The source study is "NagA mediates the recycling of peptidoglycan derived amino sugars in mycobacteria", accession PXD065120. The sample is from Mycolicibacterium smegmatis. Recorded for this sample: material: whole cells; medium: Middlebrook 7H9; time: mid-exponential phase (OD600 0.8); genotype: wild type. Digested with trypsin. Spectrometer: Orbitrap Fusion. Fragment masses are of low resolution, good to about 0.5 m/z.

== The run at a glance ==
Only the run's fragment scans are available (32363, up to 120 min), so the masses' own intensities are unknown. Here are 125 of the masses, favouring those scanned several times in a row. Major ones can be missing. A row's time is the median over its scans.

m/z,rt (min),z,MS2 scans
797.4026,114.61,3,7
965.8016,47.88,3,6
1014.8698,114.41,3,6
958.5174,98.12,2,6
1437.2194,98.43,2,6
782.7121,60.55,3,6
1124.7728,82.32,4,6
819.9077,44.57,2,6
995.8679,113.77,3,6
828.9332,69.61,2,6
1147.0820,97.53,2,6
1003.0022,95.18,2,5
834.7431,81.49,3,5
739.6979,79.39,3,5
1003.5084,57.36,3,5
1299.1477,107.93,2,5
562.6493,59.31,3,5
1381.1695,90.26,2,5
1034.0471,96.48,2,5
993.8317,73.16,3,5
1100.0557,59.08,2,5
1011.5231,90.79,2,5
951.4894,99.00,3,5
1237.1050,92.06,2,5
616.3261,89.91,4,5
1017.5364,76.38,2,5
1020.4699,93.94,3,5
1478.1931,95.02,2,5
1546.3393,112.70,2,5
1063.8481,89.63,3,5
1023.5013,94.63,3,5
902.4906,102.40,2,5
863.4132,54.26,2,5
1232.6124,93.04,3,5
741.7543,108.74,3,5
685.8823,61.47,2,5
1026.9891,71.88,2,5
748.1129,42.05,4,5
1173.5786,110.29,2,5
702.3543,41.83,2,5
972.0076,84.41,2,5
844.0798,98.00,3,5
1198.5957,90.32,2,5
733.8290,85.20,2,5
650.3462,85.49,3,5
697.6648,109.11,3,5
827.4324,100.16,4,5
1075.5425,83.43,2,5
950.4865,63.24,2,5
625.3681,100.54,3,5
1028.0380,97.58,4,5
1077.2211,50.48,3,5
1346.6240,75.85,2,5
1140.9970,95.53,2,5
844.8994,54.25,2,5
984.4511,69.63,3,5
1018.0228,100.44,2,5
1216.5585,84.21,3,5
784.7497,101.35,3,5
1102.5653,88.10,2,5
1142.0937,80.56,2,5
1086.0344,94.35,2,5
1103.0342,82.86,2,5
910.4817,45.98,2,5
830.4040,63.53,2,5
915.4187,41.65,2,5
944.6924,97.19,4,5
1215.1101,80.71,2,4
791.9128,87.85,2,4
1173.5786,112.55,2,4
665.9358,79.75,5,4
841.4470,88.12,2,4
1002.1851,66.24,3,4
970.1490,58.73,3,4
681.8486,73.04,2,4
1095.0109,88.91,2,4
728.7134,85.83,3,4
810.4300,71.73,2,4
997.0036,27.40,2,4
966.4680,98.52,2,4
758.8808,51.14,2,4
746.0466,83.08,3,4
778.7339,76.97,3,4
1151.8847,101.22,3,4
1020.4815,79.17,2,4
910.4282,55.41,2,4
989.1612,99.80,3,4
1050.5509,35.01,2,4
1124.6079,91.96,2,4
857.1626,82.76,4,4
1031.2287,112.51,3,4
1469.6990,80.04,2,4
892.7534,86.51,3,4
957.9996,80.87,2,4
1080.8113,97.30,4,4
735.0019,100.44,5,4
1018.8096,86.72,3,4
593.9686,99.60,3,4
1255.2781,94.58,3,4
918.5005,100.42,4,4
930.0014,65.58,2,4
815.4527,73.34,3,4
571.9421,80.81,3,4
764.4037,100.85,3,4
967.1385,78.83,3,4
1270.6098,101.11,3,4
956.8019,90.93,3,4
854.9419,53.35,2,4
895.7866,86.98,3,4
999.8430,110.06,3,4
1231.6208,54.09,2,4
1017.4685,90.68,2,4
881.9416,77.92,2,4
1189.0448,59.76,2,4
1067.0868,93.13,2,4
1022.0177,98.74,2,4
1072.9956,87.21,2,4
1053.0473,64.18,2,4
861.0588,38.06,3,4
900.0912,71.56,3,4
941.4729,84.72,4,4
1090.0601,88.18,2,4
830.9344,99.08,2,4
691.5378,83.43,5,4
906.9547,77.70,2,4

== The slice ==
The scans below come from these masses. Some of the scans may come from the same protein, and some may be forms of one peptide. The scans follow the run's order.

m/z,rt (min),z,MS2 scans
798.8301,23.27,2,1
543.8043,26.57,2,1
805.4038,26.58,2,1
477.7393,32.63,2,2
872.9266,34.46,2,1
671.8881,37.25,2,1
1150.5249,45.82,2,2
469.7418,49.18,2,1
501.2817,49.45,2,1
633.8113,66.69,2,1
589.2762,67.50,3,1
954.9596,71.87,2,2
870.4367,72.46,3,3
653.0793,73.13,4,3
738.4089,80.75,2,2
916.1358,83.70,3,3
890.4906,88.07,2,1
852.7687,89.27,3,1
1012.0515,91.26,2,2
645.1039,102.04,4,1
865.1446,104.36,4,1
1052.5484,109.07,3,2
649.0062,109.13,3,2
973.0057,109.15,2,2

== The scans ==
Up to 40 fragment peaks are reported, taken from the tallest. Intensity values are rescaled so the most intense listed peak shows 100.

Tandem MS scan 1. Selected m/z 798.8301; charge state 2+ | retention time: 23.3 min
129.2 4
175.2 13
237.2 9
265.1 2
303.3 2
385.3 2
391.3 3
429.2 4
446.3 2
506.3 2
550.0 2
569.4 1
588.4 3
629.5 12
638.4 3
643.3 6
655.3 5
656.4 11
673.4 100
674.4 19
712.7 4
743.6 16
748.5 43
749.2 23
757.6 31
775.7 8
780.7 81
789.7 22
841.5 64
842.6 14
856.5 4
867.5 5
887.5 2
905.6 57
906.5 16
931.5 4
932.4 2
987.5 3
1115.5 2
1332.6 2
Marked peaks:
m/z 175.2: y1 +R
m/z 391.3: y3 +SE
m/z 506.3: y4 +D
m/z 643.3: y5 +H
m/z 856.5: y7 +NV
m/z 429.2: y7²⁺
m/z 987.5: y8 +M
m/z 748.5: y12²⁺
m/z 265.1: b2 +TY
m/z 629.5: y10-H2O²⁺
m/z 237.2: a2
m/z 789.7: precursor-H2O²⁺
Suggested sequence: TYGC[Carbamidomethyl]QMNVHDSER (0.99)
From: tRNA-2-methylthio-N(6)-dimethylallyladenosine synthase (miaB, A0QVX5)

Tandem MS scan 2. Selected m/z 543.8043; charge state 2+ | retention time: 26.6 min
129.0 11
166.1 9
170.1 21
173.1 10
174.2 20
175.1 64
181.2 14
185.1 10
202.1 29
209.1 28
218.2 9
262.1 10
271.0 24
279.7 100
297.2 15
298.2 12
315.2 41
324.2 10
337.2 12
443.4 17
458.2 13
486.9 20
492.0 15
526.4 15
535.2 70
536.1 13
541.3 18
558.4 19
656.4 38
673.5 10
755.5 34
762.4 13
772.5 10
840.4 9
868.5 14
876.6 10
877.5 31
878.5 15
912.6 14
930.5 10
Marked peaks:
m/z 175.1: y1 +R
m/z 558.4: y4 +QVR
m/z 279.7: y4²⁺
m/z 673.5: y5 +D
m/z 337.2: y5²⁺
m/z 772.5: y6 +V
m/z 443.4: y7²⁺ +L
m/z 486.9: y8²⁺ +S
m/z 202.1: b2 +NS
m/z 315.2: b3 +L
m/z 912.6: b8
m/z 541.3: y4-NH3
m/z 656.4: y5-NH3
m/z 755.5: y6-NH3
m/z 868.5: y7-NH3
m/z 185.1: b2-NH3
m/z 297.2: b3-H2O
m/z 174.2: a2
m/z 535.2: precursor-H2O²⁺
Suggested sequence: NSLVDQVRR (0.99)
From: Trigger factor (tig, A0R199)

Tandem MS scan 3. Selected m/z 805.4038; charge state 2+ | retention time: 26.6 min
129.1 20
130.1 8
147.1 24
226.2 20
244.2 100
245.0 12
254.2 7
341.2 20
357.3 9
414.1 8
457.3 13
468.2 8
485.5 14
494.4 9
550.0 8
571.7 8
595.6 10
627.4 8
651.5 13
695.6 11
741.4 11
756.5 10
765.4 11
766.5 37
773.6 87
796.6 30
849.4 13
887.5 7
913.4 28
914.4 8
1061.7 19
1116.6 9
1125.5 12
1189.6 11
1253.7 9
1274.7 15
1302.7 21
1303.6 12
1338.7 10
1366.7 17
Marked peaks:
m/z 147.1: y1 +K
m/z 244.2: y2 +P
m/z 357.3: y3 +L
m/z 485.5: y4 +Q
m/z 254.2: b2 +RP
m/z 651.5: b7
m/z 766.5: b8 +D
m/z 913.4: b9 +M[Oxidation]
m/z 457.3: b9²⁺
m/z 1125.5: b11 +PD
m/z 1253.7: b12 +Q
m/z 627.4: b12²⁺
m/z 1366.7: b13 +L
m/z 468.2: y4-NH3
m/z 129.1: a1 or y1-H2O
m/z 226.2: a2 or y2-H2O
m/z 1338.7: y13-H2O or a13
m/z 796.6: precursor-H2O²⁺
m/z 914.4: b9+i
Suggested sequence: RPGTPAADM[Oxidation]PDQLPK (0.99)
From: tRNA-2-methylthio-N(6)-dimethylallyladenosine synthase (miaB, A0QVX5)

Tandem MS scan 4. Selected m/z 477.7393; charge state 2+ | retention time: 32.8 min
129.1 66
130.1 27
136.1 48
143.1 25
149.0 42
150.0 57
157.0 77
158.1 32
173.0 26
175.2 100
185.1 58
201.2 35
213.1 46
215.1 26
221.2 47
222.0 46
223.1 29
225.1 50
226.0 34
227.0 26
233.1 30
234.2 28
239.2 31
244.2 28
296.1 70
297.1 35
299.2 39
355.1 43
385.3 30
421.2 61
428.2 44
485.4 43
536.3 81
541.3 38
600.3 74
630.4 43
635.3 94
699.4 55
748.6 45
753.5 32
Marked peaks:
m/z 175.2: y1 +R
m/z 485.4: y3 +YM[Oxidation]
m/z 600.3: y4 +D
m/z 699.4: y5 +V
m/z 143.1: b2 +AA
m/z 355.1: b4 +LV
m/z 136.1: imm. Y
Suggested sequence: AALVDYM[Oxidation]R (0.99)
From: SnoaL-like domain-containing protein (MSMEG_0636, A0QQ58)

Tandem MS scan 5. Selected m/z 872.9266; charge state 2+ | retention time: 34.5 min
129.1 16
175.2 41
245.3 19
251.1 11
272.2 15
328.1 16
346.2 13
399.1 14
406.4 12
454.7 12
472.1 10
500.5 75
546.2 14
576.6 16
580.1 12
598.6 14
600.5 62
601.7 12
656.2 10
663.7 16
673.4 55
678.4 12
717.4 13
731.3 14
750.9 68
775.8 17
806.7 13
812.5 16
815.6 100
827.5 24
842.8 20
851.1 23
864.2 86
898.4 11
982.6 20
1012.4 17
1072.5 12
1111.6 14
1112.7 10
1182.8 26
Marked peaks:
m/z 175.2: y1 +R
m/z 406.4: y4 +GSS
m/z 673.4: y7 +PAV
m/z 472.1: y9²⁺ +LR
m/z 500.5: y10²⁺ +G
m/z 600.5: y12²⁺ +AE
m/z 750.9: y15²⁺ +TAE
m/z 815.6: y16²⁺ +E
m/z 245.3: b2 +DE
m/z 346.2: b3 +T
m/z 546.2: b5 +AE
m/z 1072.5: b10
m/z 812.5: y8-NH3
m/z 982.6: y10-NH3
m/z 1111.6: y11-NH3
m/z 328.1: b3-H2O
m/z 399.1: b4-H2O
m/z 898.4: b9-H2O
m/z 864.2: precursor-H2O²⁺
m/z 1112.7: y11-NH3+i
Suggested sequence: DETAEAEGLRPAVGSSR (0.99)
From: tRNA-2-methylthio-N(6)-dimethylallyladenosine synthase (miaB, A0QVX5)

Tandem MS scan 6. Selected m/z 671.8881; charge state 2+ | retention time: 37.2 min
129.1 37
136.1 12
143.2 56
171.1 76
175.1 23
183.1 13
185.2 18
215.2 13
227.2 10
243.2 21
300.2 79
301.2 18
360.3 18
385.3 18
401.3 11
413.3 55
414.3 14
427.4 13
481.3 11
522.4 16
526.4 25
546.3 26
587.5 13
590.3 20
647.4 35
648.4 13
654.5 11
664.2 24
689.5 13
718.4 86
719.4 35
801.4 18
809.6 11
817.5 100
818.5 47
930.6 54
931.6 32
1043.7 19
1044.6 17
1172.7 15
Marked peaks:
m/z 360.3: y3 +GRK
m/z 546.3: y5 +GE
m/z 647.4: y6 +T
m/z 718.4: y7 +A
m/z 817.5: y8 +V
m/z 930.6: y9 +L
m/z 1043.7: y10 +L
m/z 522.4: y10²⁺
m/z 1172.7: y11 +E
m/z 171.1: b2 +AV
m/z 300.2: b3 +E
m/z 413.3: b4 +L
m/z 526.4: b5 +L
m/z 129.1: y1-H2O
m/z 143.2: a2
m/z 385.3: a4
m/z 414.3: b4+i
m/z 648.4: y6+i
m/z 719.4: y7+i
m/z 818.5: y8+i
m/z 931.6: y9+i
Suggested sequence: AVELLVATGEGRK (0.99)
From: tRNA-2-methylthio-N(6)-dimethylallyladenosine synthase (miaB, A0QVX5)

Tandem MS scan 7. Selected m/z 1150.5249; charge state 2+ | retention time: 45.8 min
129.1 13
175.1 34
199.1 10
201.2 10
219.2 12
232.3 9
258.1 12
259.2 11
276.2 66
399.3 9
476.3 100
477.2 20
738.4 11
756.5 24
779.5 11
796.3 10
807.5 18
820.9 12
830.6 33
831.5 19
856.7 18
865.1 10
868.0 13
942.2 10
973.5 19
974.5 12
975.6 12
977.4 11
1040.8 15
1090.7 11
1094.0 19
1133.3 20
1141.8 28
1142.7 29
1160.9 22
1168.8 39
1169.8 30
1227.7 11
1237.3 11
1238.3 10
Marked peaks:
m/z 175.1: y1 +R
m/z 276.2: y2 +T
m/z 738.4: y6
m/z 756.5: y13²⁺
m/z 820.9: y14²⁺ +E
m/z 856.7: y15²⁺ +A
m/z 219.2: b2 +FA
m/z 974.5: b9
m/z 258.1: y2-H2O
m/z 201.2: b2-H2O
m/z 476.3: y4 or b4
m/z 1141.8: precursor-H2O²⁺
Suggested sequence: FAEQLAEQGSSREEFDAETR (0.99)
From: Trigger factor (tig, A0R199)

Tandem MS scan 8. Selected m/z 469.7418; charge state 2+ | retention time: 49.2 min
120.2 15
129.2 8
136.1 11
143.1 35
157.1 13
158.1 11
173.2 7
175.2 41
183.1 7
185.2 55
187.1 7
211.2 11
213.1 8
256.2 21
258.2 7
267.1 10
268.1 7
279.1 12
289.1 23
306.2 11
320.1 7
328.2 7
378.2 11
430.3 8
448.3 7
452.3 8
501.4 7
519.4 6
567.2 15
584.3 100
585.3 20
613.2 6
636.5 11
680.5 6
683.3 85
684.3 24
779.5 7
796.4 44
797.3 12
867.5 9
Relative to scan 4, this peptide measures about 16.00 Da lighter. Shared peaks include scan 4's b2 and y1. Shifted by that mass: scan 4's y4 to 584.3, y5 to 683.3.
Marked peaks:
m/z 175.2: y1 +R
m/z 306.2: y2 +M
m/z 584.3: y4 +DY
m/z 683.3: y5 +V
m/z 796.4: y6 +L
m/z 867.5: y7 +A
m/z 143.1: b2 +AA
m/z 256.2: b3 +L
m/z 157.1: y1-H2O
m/z 289.1: y2-NH3
m/z 567.2: y4-NH3
m/z 779.5: y6-NH3
m/z 452.3: b5-H2O or y3-NH3
m/z 136.1: imm. Y
m/z 585.3: y4+i
m/z 684.3: y5+i
m/z 797.3: y6+i
Suggested sequence: AALVDYMR (0.99)
From: SnoaL-like domain-containing protein (MSMEG_0636, A0QQ58)

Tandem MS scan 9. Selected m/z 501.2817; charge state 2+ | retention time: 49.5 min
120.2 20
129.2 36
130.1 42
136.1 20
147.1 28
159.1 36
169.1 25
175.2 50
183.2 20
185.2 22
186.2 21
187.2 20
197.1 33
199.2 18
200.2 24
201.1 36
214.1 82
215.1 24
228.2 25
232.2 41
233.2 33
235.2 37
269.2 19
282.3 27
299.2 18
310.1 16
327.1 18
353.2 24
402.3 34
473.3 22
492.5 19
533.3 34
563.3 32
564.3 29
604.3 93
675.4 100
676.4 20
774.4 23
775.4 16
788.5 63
Marked peaks:
m/z 175.2: y1 +R
m/z 402.3: y3 +VQ
m/z 533.3: y4 +M
m/z 604.3: y5 +A
m/z 675.4: y6 +A
m/z 788.5: y7 +L
m/z 214.1: b2 +VN
m/z 327.1: b3 +L
m/z 197.1: b2-NH3
m/z 299.2: a3
m/z 492.5: precursor-H2O²⁺
m/z 676.4: y6+i
Suggested sequence: VNLAAMVQR (0.99)
From: Ribonuclease D (MSMEI_2709, I7G0M5)

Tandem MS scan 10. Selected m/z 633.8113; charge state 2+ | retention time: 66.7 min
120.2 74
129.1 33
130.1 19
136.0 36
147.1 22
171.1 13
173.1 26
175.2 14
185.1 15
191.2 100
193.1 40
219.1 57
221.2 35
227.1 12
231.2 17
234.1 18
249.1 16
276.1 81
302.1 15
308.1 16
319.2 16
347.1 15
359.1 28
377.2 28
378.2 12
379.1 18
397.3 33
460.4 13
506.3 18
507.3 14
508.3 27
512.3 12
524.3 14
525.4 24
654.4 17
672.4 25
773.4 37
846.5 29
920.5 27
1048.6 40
Marked peaks:
m/z 147.1: y1 +K
m/z 234.1: y2 +S
m/z 397.3: y3 +Y
m/z 525.4: y4 +Q
m/z 672.4: y5 +F
m/z 773.4: y6 +T
m/z 920.5: y7 +F
m/z 1048.6: y9 +GA
m/z 219.1: b2 +FA
m/z 276.1: b3 +G
m/z 347.1: b4 +A
m/z 129.1: y1-H2O
m/z 508.3: y4-NH3
m/z 654.4: y5-H2O
m/z 191.2: a2
m/z 319.2: a4
m/z 136.0: imm. Y
Suggested sequence: FAGAFTFQYSK (0.99)
From: tRNA-2-methylthio-N(6)-dimethylallyladenosine synthase (miaB, A0QVX5)

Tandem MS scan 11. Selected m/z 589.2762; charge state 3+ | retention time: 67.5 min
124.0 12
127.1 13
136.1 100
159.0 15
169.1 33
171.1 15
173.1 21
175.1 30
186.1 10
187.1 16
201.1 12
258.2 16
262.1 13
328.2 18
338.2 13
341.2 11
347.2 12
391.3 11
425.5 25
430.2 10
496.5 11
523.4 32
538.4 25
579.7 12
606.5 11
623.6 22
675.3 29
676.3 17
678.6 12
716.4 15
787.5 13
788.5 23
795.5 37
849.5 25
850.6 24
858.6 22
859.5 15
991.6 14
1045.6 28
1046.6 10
Marked peaks:
m/z 175.1: y1 +R
m/z 391.3: y3 +TD
m/z 538.4: y4 +F
m/z 675.3: y5 +H
m/z 338.2: y5²⁺
m/z 788.5: y6 +L
m/z 859.5: y7 +A
m/z 1045.6: y9 +GE
m/z 523.4: y9²⁺
m/z 579.7: y10²⁺ +L
m/z 623.6: y11²⁺ +S
m/z 173.1: b2 +GD
m/z 787.5: b15-H2O²⁺
m/z 136.1: imm. Y
m/z 1046.6: y9+i
Suggested sequence: GDYGQSLGEALHFTDR (0.99)
From: SnoaL-like domain-containing protein (MSMEG_0636, A0QQ58)

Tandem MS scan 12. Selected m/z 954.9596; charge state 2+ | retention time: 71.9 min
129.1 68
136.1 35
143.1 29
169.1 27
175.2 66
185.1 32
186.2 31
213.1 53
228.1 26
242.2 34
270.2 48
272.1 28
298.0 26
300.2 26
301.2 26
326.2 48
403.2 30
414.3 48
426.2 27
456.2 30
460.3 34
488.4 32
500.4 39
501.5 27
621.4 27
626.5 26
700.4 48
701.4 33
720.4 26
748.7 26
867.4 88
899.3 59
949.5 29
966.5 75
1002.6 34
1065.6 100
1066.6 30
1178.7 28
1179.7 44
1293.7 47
Marked peaks:
m/z 175.2: y1 +R
m/z 720.4: y6
m/z 867.4: y7 +F
m/z 966.5: y8 +V
m/z 1065.6: y9 +V
m/z 1178.7: y10 +I
m/z 1293.7: y11 +D
m/z 143.1: b2 +AA
m/z 272.1: b3 +E
m/z 949.5: y8-NH3
m/z 1066.6: y9+i
Suggested sequence: AAEGTDADIVVFNTC[Carbamidomethyl]AVR (0.99)
From: tRNA-2-methylthio-N(6)-dimethylallyladenosine synthase (miaB, A0QVX5)

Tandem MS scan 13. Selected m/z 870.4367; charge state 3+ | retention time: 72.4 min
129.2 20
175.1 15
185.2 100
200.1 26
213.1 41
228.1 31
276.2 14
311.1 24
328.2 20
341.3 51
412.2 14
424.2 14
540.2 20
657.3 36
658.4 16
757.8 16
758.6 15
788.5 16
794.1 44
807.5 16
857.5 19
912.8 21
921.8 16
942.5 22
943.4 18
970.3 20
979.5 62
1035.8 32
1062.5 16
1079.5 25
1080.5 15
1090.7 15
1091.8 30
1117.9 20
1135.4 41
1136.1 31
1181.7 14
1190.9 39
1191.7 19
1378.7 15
Marked peaks:
m/z 276.2: y2 +EK
m/z 657.3: y5 +HDE
m/z 942.5: y8 +GLD
m/z 1079.5: y9 +H
m/z 757.8: y13²⁺
m/z 807.5: y14²⁺ +V
m/z 921.8: y16²⁺ +EV
m/z 1035.8: y18²⁺ +ID
m/z 1135.4: y20²⁺ +AQ
m/z 213.1: b2 +IV
m/z 341.3: b3 +Q
m/z 412.2: b4 +A
m/z 129.2: y1-H2O
m/z 1062.5: y9-NH3
m/z 1090.7: y19-H2O²⁺
m/z 185.2: a2
m/z 540.2: b5 or y9²⁺
m/z 658.4: y5+i
m/z 1080.5: y9+i
Suggested sequence: IVQAQIDEVVHNAIHGLDHDEEK (0.99)
From: Trigger factor (tig, A0R199)

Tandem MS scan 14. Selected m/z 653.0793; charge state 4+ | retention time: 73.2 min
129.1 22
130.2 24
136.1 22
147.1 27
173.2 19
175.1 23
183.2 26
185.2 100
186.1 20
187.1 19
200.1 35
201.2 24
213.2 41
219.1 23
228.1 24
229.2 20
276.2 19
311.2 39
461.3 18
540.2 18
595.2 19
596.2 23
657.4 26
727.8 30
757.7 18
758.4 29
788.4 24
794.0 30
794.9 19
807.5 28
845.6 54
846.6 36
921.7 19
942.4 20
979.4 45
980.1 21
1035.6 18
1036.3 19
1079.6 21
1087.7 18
Same neutral mass as scan 13, at another charge. Recurring here: scan 13's b2, y2, y5, y8, y9, y14²⁺, y16²⁺ and y18²⁺.
Marked peaks:
m/z 147.1: y1 +K
m/z 276.2: y2 +E
m/z 657.4: y5 +HDE
m/z 942.4: y8 +GLD
m/z 1079.6: y9 +H
m/z 807.5: y14²⁺
m/z 921.7: y16²⁺ +EV
m/z 979.4: y17²⁺ +D
m/z 1035.6: y18²⁺ +I
m/z 213.2: b2 +IV
m/z 129.1: y1-H2O
m/z 130.2: y1-NH3
m/z 185.2: a2
m/z 540.2: b5 or y9²⁺
Suggested sequence: IVQAQIDEVVHNAIHGLDHDEEK (0.99)
From: Trigger factor (tig, A0R199)

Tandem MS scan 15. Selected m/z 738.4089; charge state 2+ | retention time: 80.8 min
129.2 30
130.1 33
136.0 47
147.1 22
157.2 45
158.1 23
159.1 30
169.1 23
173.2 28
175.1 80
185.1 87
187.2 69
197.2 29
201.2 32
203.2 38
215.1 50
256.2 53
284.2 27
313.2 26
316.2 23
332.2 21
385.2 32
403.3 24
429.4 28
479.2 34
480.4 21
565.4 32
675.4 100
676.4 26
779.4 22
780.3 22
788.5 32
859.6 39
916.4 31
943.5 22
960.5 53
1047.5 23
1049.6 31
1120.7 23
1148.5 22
Marked peaks:
m/z 147.1: y1 +K
m/z 332.2: y4 +GGA
m/z 479.2: y5 +F
m/z 675.4: y7 +PV
m/z 788.5: y8 +L
m/z 859.6: y9 +A
m/z 960.5: y10 +T
m/z 203.2: b2 +TT
m/z 403.3: b4 +AE
m/z 129.2: y1-H2O
m/z 130.1: y1-NH3
m/z 943.5: y10-NH3
m/z 185.1: b2-H2O
m/z 256.2: b3-H2O
m/z 385.2: b4-H2O
m/z 175.1: a2
m/z 676.4: y7+i
Suggested sequence: TTAELTALPVFGGAK (0.99)
From: Ribonuclease D (MSMEI_2709, I7G0M5)

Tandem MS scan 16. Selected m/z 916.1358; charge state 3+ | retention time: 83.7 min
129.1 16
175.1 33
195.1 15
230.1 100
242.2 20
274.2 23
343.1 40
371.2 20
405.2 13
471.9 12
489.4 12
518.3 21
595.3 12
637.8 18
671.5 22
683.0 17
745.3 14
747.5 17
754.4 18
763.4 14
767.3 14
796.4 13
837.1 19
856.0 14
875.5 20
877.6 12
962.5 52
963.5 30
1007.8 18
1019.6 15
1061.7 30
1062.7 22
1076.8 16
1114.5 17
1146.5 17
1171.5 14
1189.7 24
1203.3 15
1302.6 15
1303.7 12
Marked peaks:
m/z 175.1: y1 +R
m/z 405.2: y3 +TE
m/z 518.3: y4 +L
m/z 747.5: y6 +ND
m/z 875.5: y7 +Q
m/z 962.5: y8 +S
m/z 1061.7: y9 +V
m/z 1189.7: y10 +Q
m/z 595.3: y10²⁺
m/z 1302.6: y11 +I
m/z 837.1: y14²⁺ +KLE
m/z 1146.5: y20²⁺
m/z 230.1: b2 +TQ
m/z 343.1: b3 +L
m/z 1171.5: b21²⁺ or y10-H2O
m/z 963.5: y8+i
m/z 1062.7: y9+i
m/z 1303.7: y11+i
Suggested sequence: TQLLM[Oxidation]DAVADKLEIQVSQNDLTER (0.99)
From: Trigger factor (tig, A0R199)

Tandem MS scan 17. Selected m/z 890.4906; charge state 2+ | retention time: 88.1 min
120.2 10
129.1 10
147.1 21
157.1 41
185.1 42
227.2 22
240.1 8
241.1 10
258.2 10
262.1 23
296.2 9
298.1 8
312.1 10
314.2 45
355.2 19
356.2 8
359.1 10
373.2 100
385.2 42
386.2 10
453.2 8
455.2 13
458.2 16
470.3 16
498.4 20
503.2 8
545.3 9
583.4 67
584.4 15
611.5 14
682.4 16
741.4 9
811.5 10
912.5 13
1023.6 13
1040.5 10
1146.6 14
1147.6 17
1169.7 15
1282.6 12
Marked peaks:
m/z 147.1: y1 +K
m/z 373.2: y3 +PE
m/z 583.4: y5 +PL
m/z 682.4: y6 +V
m/z 811.5: y7 +E
m/z 912.5: y8 +T
m/z 1040.5: y9 +Q
m/z 1169.7: y10 +E
m/z 1282.6: y11 +L
m/z 185.1: b2 +AI
m/z 314.2: b3 +E
m/z 385.2: b4 +A
m/z 498.4: b5 +L
m/z 611.5: b6 +L
m/z 129.1: y1-H2O
m/z 258.2: y2-H2O
m/z 355.2: y3-H2O
m/z 1023.6: y9-NH3
m/z 296.2: b3-H2O
m/z 157.1: a2
m/z 470.3: a5
m/z 386.2: b4+i
m/z 584.4: y5+i
Suggested sequence: AIEALLEQTEVPLPEK (0.99)
From: Trigger factor (tig, A0R199)

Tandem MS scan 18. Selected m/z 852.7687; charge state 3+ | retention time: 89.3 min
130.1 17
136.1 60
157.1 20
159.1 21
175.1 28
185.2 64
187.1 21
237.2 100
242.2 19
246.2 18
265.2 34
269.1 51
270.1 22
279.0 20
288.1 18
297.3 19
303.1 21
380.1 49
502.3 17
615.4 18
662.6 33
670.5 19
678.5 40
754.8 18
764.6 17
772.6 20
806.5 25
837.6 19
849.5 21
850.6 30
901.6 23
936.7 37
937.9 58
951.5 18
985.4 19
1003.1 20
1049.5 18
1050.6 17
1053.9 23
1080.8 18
Marked peaks:
m/z 269.1: y2 +HI
m/z 678.5: y7
m/z 806.5: y8 +K
m/z 837.6: y15²⁺
m/z 937.9: y17²⁺ +SL
m/z 1003.1: y18²⁺ +M
m/z 1053.9: y19²⁺ +T
m/z 265.2: b2 +TY
m/z 380.1: b3 +D
m/z 901.6: y9-H2O
m/z 237.2: a2
m/z 136.1: imm. Y
Suggested sequence: TYDATMSLENLNFHLKPGAALHI (0.90)
From: SnoaL-like domain-containing protein (MSMEG_0636, A0QQ58)

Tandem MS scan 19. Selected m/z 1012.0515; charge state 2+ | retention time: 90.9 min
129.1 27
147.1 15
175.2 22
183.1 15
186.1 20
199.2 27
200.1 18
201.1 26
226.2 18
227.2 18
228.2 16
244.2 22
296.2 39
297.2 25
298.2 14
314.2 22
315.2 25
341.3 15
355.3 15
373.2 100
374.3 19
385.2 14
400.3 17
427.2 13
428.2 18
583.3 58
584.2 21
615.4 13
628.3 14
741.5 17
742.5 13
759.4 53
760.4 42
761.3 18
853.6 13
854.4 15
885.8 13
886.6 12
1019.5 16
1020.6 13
Against scan 17, the neutral mass is about 243.12 Da heavier. Shared peaks include scan 17's y1, y3 and y5. Moved by the same mass: that scan's b2 to 428.2 (b4 here), b4 to 628.3 (b6 here), b5 to 741.5 (b7 here), b6 to 854.4 (b8 here).
Marked peaks:
m/z 147.1: y1 +K
m/z 373.2: y3 +PE
m/z 583.3: y5 +PL
m/z 244.2: b2 +DK
m/z 315.2: b3 +A
m/z 428.2: b4 +I
m/z 628.3: b6 +EA
m/z 741.5: b7 +L
m/z 854.4: b8 +L
m/z 129.1: y1-H2O
m/z 355.3: y3-H2O
m/z 226.2: b2-H2O
m/z 400.3: a4
m/z 374.3: y3+i
m/z 584.2: y5+i
Suggested sequence: DKAIEALLEQTEVPLPEK (0.99)
From: Trigger factor (tig, A0R199)

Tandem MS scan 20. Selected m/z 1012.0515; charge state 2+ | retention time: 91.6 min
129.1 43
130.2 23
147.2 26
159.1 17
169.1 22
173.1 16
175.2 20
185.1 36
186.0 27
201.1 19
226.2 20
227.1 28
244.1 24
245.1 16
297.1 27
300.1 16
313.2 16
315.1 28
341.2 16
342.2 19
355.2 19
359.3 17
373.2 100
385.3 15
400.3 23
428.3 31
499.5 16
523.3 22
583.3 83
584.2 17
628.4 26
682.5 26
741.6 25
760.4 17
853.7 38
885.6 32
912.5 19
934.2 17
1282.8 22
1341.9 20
The same precursor as scan 19. The peaks in common include that scan's b2, b3, b4, b6, b7, y1, y3 and y5.
Marked peaks:
m/z 147.2: y1 +K
m/z 373.2: y3 +PE
m/z 583.3: y5 +PL
m/z 682.5: y6 +V
m/z 912.5: y8 +TE
m/z 1282.8: y11 +LEQ
m/z 244.1: b2 +DK
m/z 315.1: b3 +A
m/z 428.3: b4 +I
m/z 628.4: b6 +EA
m/z 741.6: b7 +L
m/z 129.1: y1-H2O
m/z 355.2: y3-H2O
m/z 226.2: b2-H2O
m/z 227.1: b2-NH3
m/z 297.1: b3-H2O
m/z 400.3: a4
m/z 584.2: y5+i
Suggested sequence: DKAIEALLEQTEVPLPEK (0.99)
From: Trigger factor (tig, A0R199)

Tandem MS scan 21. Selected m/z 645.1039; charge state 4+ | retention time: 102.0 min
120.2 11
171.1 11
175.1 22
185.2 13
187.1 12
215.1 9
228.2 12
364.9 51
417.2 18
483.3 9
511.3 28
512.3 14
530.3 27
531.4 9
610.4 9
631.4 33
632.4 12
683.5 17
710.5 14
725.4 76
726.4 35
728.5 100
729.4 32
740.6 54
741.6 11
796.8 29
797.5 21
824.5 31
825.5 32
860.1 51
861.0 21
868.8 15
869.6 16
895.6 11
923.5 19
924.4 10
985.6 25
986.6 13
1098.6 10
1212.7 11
Marked peaks:
m/z 175.1: y1 +R
m/z 417.2: y3 +LE
m/z 530.3: y4 +L
m/z 631.4: y5 +T
m/z 728.5: y6 +P
m/z 364.9: y6²⁺
m/z 985.6: y9 +GSL
m/z 1098.6: y10 +I
m/z 1212.7: y11 +N
m/z 228.2: b2 +RA
m/z 511.3: b4 +PW
m/z 610.4: b5 +V
m/z 725.4: b6 +D
m/z 824.5: b7 +V
m/z 923.5: b8 +V
m/z 683.5: b12²⁺
m/z 740.6: b13²⁺ +N
m/z 825.5: b15²⁺ +IG
m/z 710.5: y6-H2O
m/z 860.1: b16-H2O²⁺
m/z 483.3: a4
m/z 895.6: a8
m/z 120.2: imm. F
m/z 531.4: y4+i
m/z 632.4: y5+i
m/z 726.4: b6+i
m/z 729.4: y6+i
m/z 924.4: b8+i
m/z 986.6: y9+i
Suggested sequence: RAPWVDVVFGTHNIGSLPTLLER (0.99)
From: tRNA-2-methylthio-N(6)-dimethylallyladenosine synthase (miaB, A0QVX5)

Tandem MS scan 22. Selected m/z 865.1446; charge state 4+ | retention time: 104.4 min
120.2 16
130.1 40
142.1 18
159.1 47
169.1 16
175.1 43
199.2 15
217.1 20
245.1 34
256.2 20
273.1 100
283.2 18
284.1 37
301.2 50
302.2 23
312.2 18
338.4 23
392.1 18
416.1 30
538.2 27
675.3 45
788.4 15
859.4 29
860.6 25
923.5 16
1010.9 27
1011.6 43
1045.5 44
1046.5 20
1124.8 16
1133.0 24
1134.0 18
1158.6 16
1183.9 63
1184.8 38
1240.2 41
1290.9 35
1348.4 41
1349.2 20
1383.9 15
Relative to scan 11, this peptide measures about 1691.74 Da heavier. Recurring here: scan 11's y1, y4, y5, y5²⁺, y6, y7 and y9.
Marked peaks:
m/z 175.1: y1 +R
m/z 538.2: y4 +FTD
m/z 675.3: y5 +H
m/z 338.4: y5²⁺
m/z 788.4: y6 +L
m/z 859.4: y7 +A
m/z 1045.5: y9 +GE
m/z 1158.6: y10 +L
m/z 1010.9: y18²⁺
m/z 1133.0: y20²⁺ +ED
m/z 1183.9: y21²⁺ +T
m/z 1240.2: y22²⁺ +L
m/z 1290.9: y23²⁺ +T
m/z 1348.4: y24²⁺ +D
m/z 1383.9: y25²⁺ +A
m/z 301.2: b2 +NW
m/z 416.1: b3 +D
m/z 283.2: b2-H2O
m/z 284.1: b2-NH3
m/z 273.1: a2 or y2-NH3
m/z 120.2: imm. F
m/z 159.1: imm. W
m/z 1046.5: y9+i
Suggested sequence: NWDEFADTLTEDVRGDYGQSLGEALHFTDR (0.99)
From: SnoaL-like domain-containing protein (MSMEG_0636, A0QQ58)

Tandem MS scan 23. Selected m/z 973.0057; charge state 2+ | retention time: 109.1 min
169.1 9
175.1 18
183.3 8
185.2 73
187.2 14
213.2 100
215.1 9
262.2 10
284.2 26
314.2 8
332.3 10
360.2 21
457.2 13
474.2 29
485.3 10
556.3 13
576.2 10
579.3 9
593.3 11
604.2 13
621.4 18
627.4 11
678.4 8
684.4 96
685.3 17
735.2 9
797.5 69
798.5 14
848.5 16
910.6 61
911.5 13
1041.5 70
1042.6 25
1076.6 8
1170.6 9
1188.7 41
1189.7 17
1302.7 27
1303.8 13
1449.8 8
Marked peaks:
m/z 175.1: y1 +R
m/z 485.3: y3 +FY
m/z 556.3: y4 +A
m/z 627.4: y5 +A
m/z 684.4: y6 +G
m/z 797.5: y7 +I
m/z 910.6: y8 +L
m/z 1041.5: y9 +M
m/z 1188.7: y10 +F
m/z 1302.7: y11 +N
m/z 1449.8: y12 +F
m/z 213.2: b2 +VI
m/z 284.2: b3 +A
m/z 1170.6: y10-H2O
m/z 185.2: a2
m/z 685.3: y6+i
m/z 798.5: y7+i
m/z 911.5: y8+i
m/z 1042.6: y9+i
m/z 1189.7: y10+i
m/z 1303.8: y11+i
Suggested sequence: VIAPDFNFMLIGAAFYR (0.99)
From: SnoaL-like domain-containing protein (MSMEG_0636, A0QQ58)

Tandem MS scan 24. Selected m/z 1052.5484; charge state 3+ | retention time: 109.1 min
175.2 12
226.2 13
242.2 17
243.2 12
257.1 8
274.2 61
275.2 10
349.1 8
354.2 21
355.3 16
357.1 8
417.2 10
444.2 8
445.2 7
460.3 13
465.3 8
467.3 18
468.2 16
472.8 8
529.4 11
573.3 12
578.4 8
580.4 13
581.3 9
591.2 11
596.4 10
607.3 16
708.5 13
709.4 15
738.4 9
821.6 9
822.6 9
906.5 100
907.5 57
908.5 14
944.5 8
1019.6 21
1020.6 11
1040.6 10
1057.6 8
Marked peaks:
m/z 175.2: y1 +R
m/z 274.2: y2 +V
m/z 460.3: y4 +AD
m/z 607.3: y5 +F
m/z 738.4: y6 +M
m/z 906.5: y8 +PA
m/z 1019.6: y9 +L
m/z 349.1: b3 +QYG
m/z 591.2: b5 +LE
m/z 944.5: b8 +PQQ
m/z 472.8: b8²⁺
m/z 1057.6: b9 +L
m/z 257.1: y2-NH3
m/z 444.2: b4-H2O
m/z 573.3: b5-H2O
m/z 1040.6: b9-NH3
m/z 907.5: y8+i
m/z 1020.6: y9+i
Suggested sequence: QYGLEPQQLIQILQQNNQLPAMFADVR (0.90)
From: Trigger factor (tig, A0R199)

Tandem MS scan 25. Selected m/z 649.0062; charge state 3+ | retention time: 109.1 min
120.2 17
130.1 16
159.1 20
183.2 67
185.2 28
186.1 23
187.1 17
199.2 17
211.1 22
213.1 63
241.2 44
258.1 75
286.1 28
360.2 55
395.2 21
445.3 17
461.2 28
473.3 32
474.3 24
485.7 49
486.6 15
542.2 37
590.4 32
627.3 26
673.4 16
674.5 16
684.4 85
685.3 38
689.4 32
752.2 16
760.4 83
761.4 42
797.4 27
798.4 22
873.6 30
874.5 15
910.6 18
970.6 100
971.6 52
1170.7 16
The same neutral mass as scan 23, at another charge and at about the same time. Recurring here: scan 23's b2, y5, y6, y7 and y8.
Marked peaks:
m/z 627.3: y5
m/z 684.4: y6 +G
m/z 797.4: y7 +I
m/z 910.6: y8 +L
m/z 213.1: b2 +VI
m/z 185.2: a2
m/z 120.2: imm. F
m/z 685.3: y6+i
Suggested sequence: VIAPDFNFMLIGAAFYR (0.90)
From: SnoaL-like domain-containing protein (MSMEG_0636, A0QQ58)

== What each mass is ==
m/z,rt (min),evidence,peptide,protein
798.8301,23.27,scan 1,TYGC[Carbamidomethyl]QMNVHDSER,miaB
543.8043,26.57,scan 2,NSLVDQVRR,tig
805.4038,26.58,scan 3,RPGTPAADM[Oxidation]PDQLPK,miaB
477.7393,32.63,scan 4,AALVDYM[Oxidation]R,SnoaL-like domain-containing protein (A0QQ58)
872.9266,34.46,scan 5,DETAEAEGLRPAVGSSR,miaB
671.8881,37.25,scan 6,AVELLVATGEGRK,miaB
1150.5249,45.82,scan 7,FAEQLAEQGSSREEFDAETR,tig
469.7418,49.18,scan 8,AALVDYMR,SnoaL-like domain-containing protein (A0QQ58)
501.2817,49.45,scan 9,VNLAAMVQR,Ribonuclease D (I7G0M5)
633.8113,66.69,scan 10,FAGAFTFQYSK,miaB
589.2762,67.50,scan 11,GDYGQSLGEALHFTDR,SnoaL-like domain-containing protein (A0QQ58)
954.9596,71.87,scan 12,AAEGTDADIVVFNTC[Carbamidomethyl]AVR,miaB
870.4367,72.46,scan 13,IVQAQIDEVVHNAIHGLDHDEEK,tig
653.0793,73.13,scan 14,IVQAQIDEVVHNAIHGLDHDEEK,tig
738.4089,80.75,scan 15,TTAELTALPVFGGAK,Ribonuclease D (I7G0M5)
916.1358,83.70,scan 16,TQLLM[Oxidation]DAVADKLEIQVSQNDLTER,tig
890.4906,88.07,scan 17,AIEALLEQTEVPLPEK,tig
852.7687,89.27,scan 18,TYDATMSLENLNFHLKPGAALHI,SnoaL-like domain-containing protein (A0QQ58)
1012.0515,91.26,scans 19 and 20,DKAIEALLEQTEVPLPEK,tig
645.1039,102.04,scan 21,RAPWVDVVFGTHNIGSLPTLLER,miaB
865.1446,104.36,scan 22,NWDEFADTLTEDVRGDYGQSLGEALHFTDR,SnoaL-like domain-containing protein (A0QQ58)
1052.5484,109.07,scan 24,QYGLEPQQLIQILQQNNQLPAMFADVR,tig
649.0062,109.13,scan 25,VIAPDFNFMLIGAAFYR,SnoaL-like domain-containing protein (A0QQ58)
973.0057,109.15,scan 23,VIAPDFNFMLIGAAFYR,SnoaL-like domain-containing protein (A0QQ58)

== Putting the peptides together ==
- Scans 1, 3, 5, 6, 10, 12 and 21: 7 peptides of tRNA-2-methylthio-N(6)-dimethylallyladenosine synthase (miaB, A0QVX5). These scans cover residues 5-21, 29-41, 54-71, 114-136, 353-378 and 407-419 of its 512 residues.
- Scans 2, 7, 13, 14, 16, 17, 19, 20 and 24: 7 peptides of Trigger factor (tig, A0R199). These scans cover residues 264-272, 284-344, 353-376 and 383-409 of its 469 residues.
- Scans 4, 8, 11, 18, 22, 23 and 25: 5 peptides of SnoaL-like domain-containing protein (MSMEG_0636, A0QQ58). These scans cover residues 31-68, 103-119 and 139-161 of its 161 residues.
- Scans 9 and 15: 2 peptides of Ribonuclease D (MSMEI_2709, I7G0M5). These scans cover residues 143-151 and 281-295 of its 415 residues.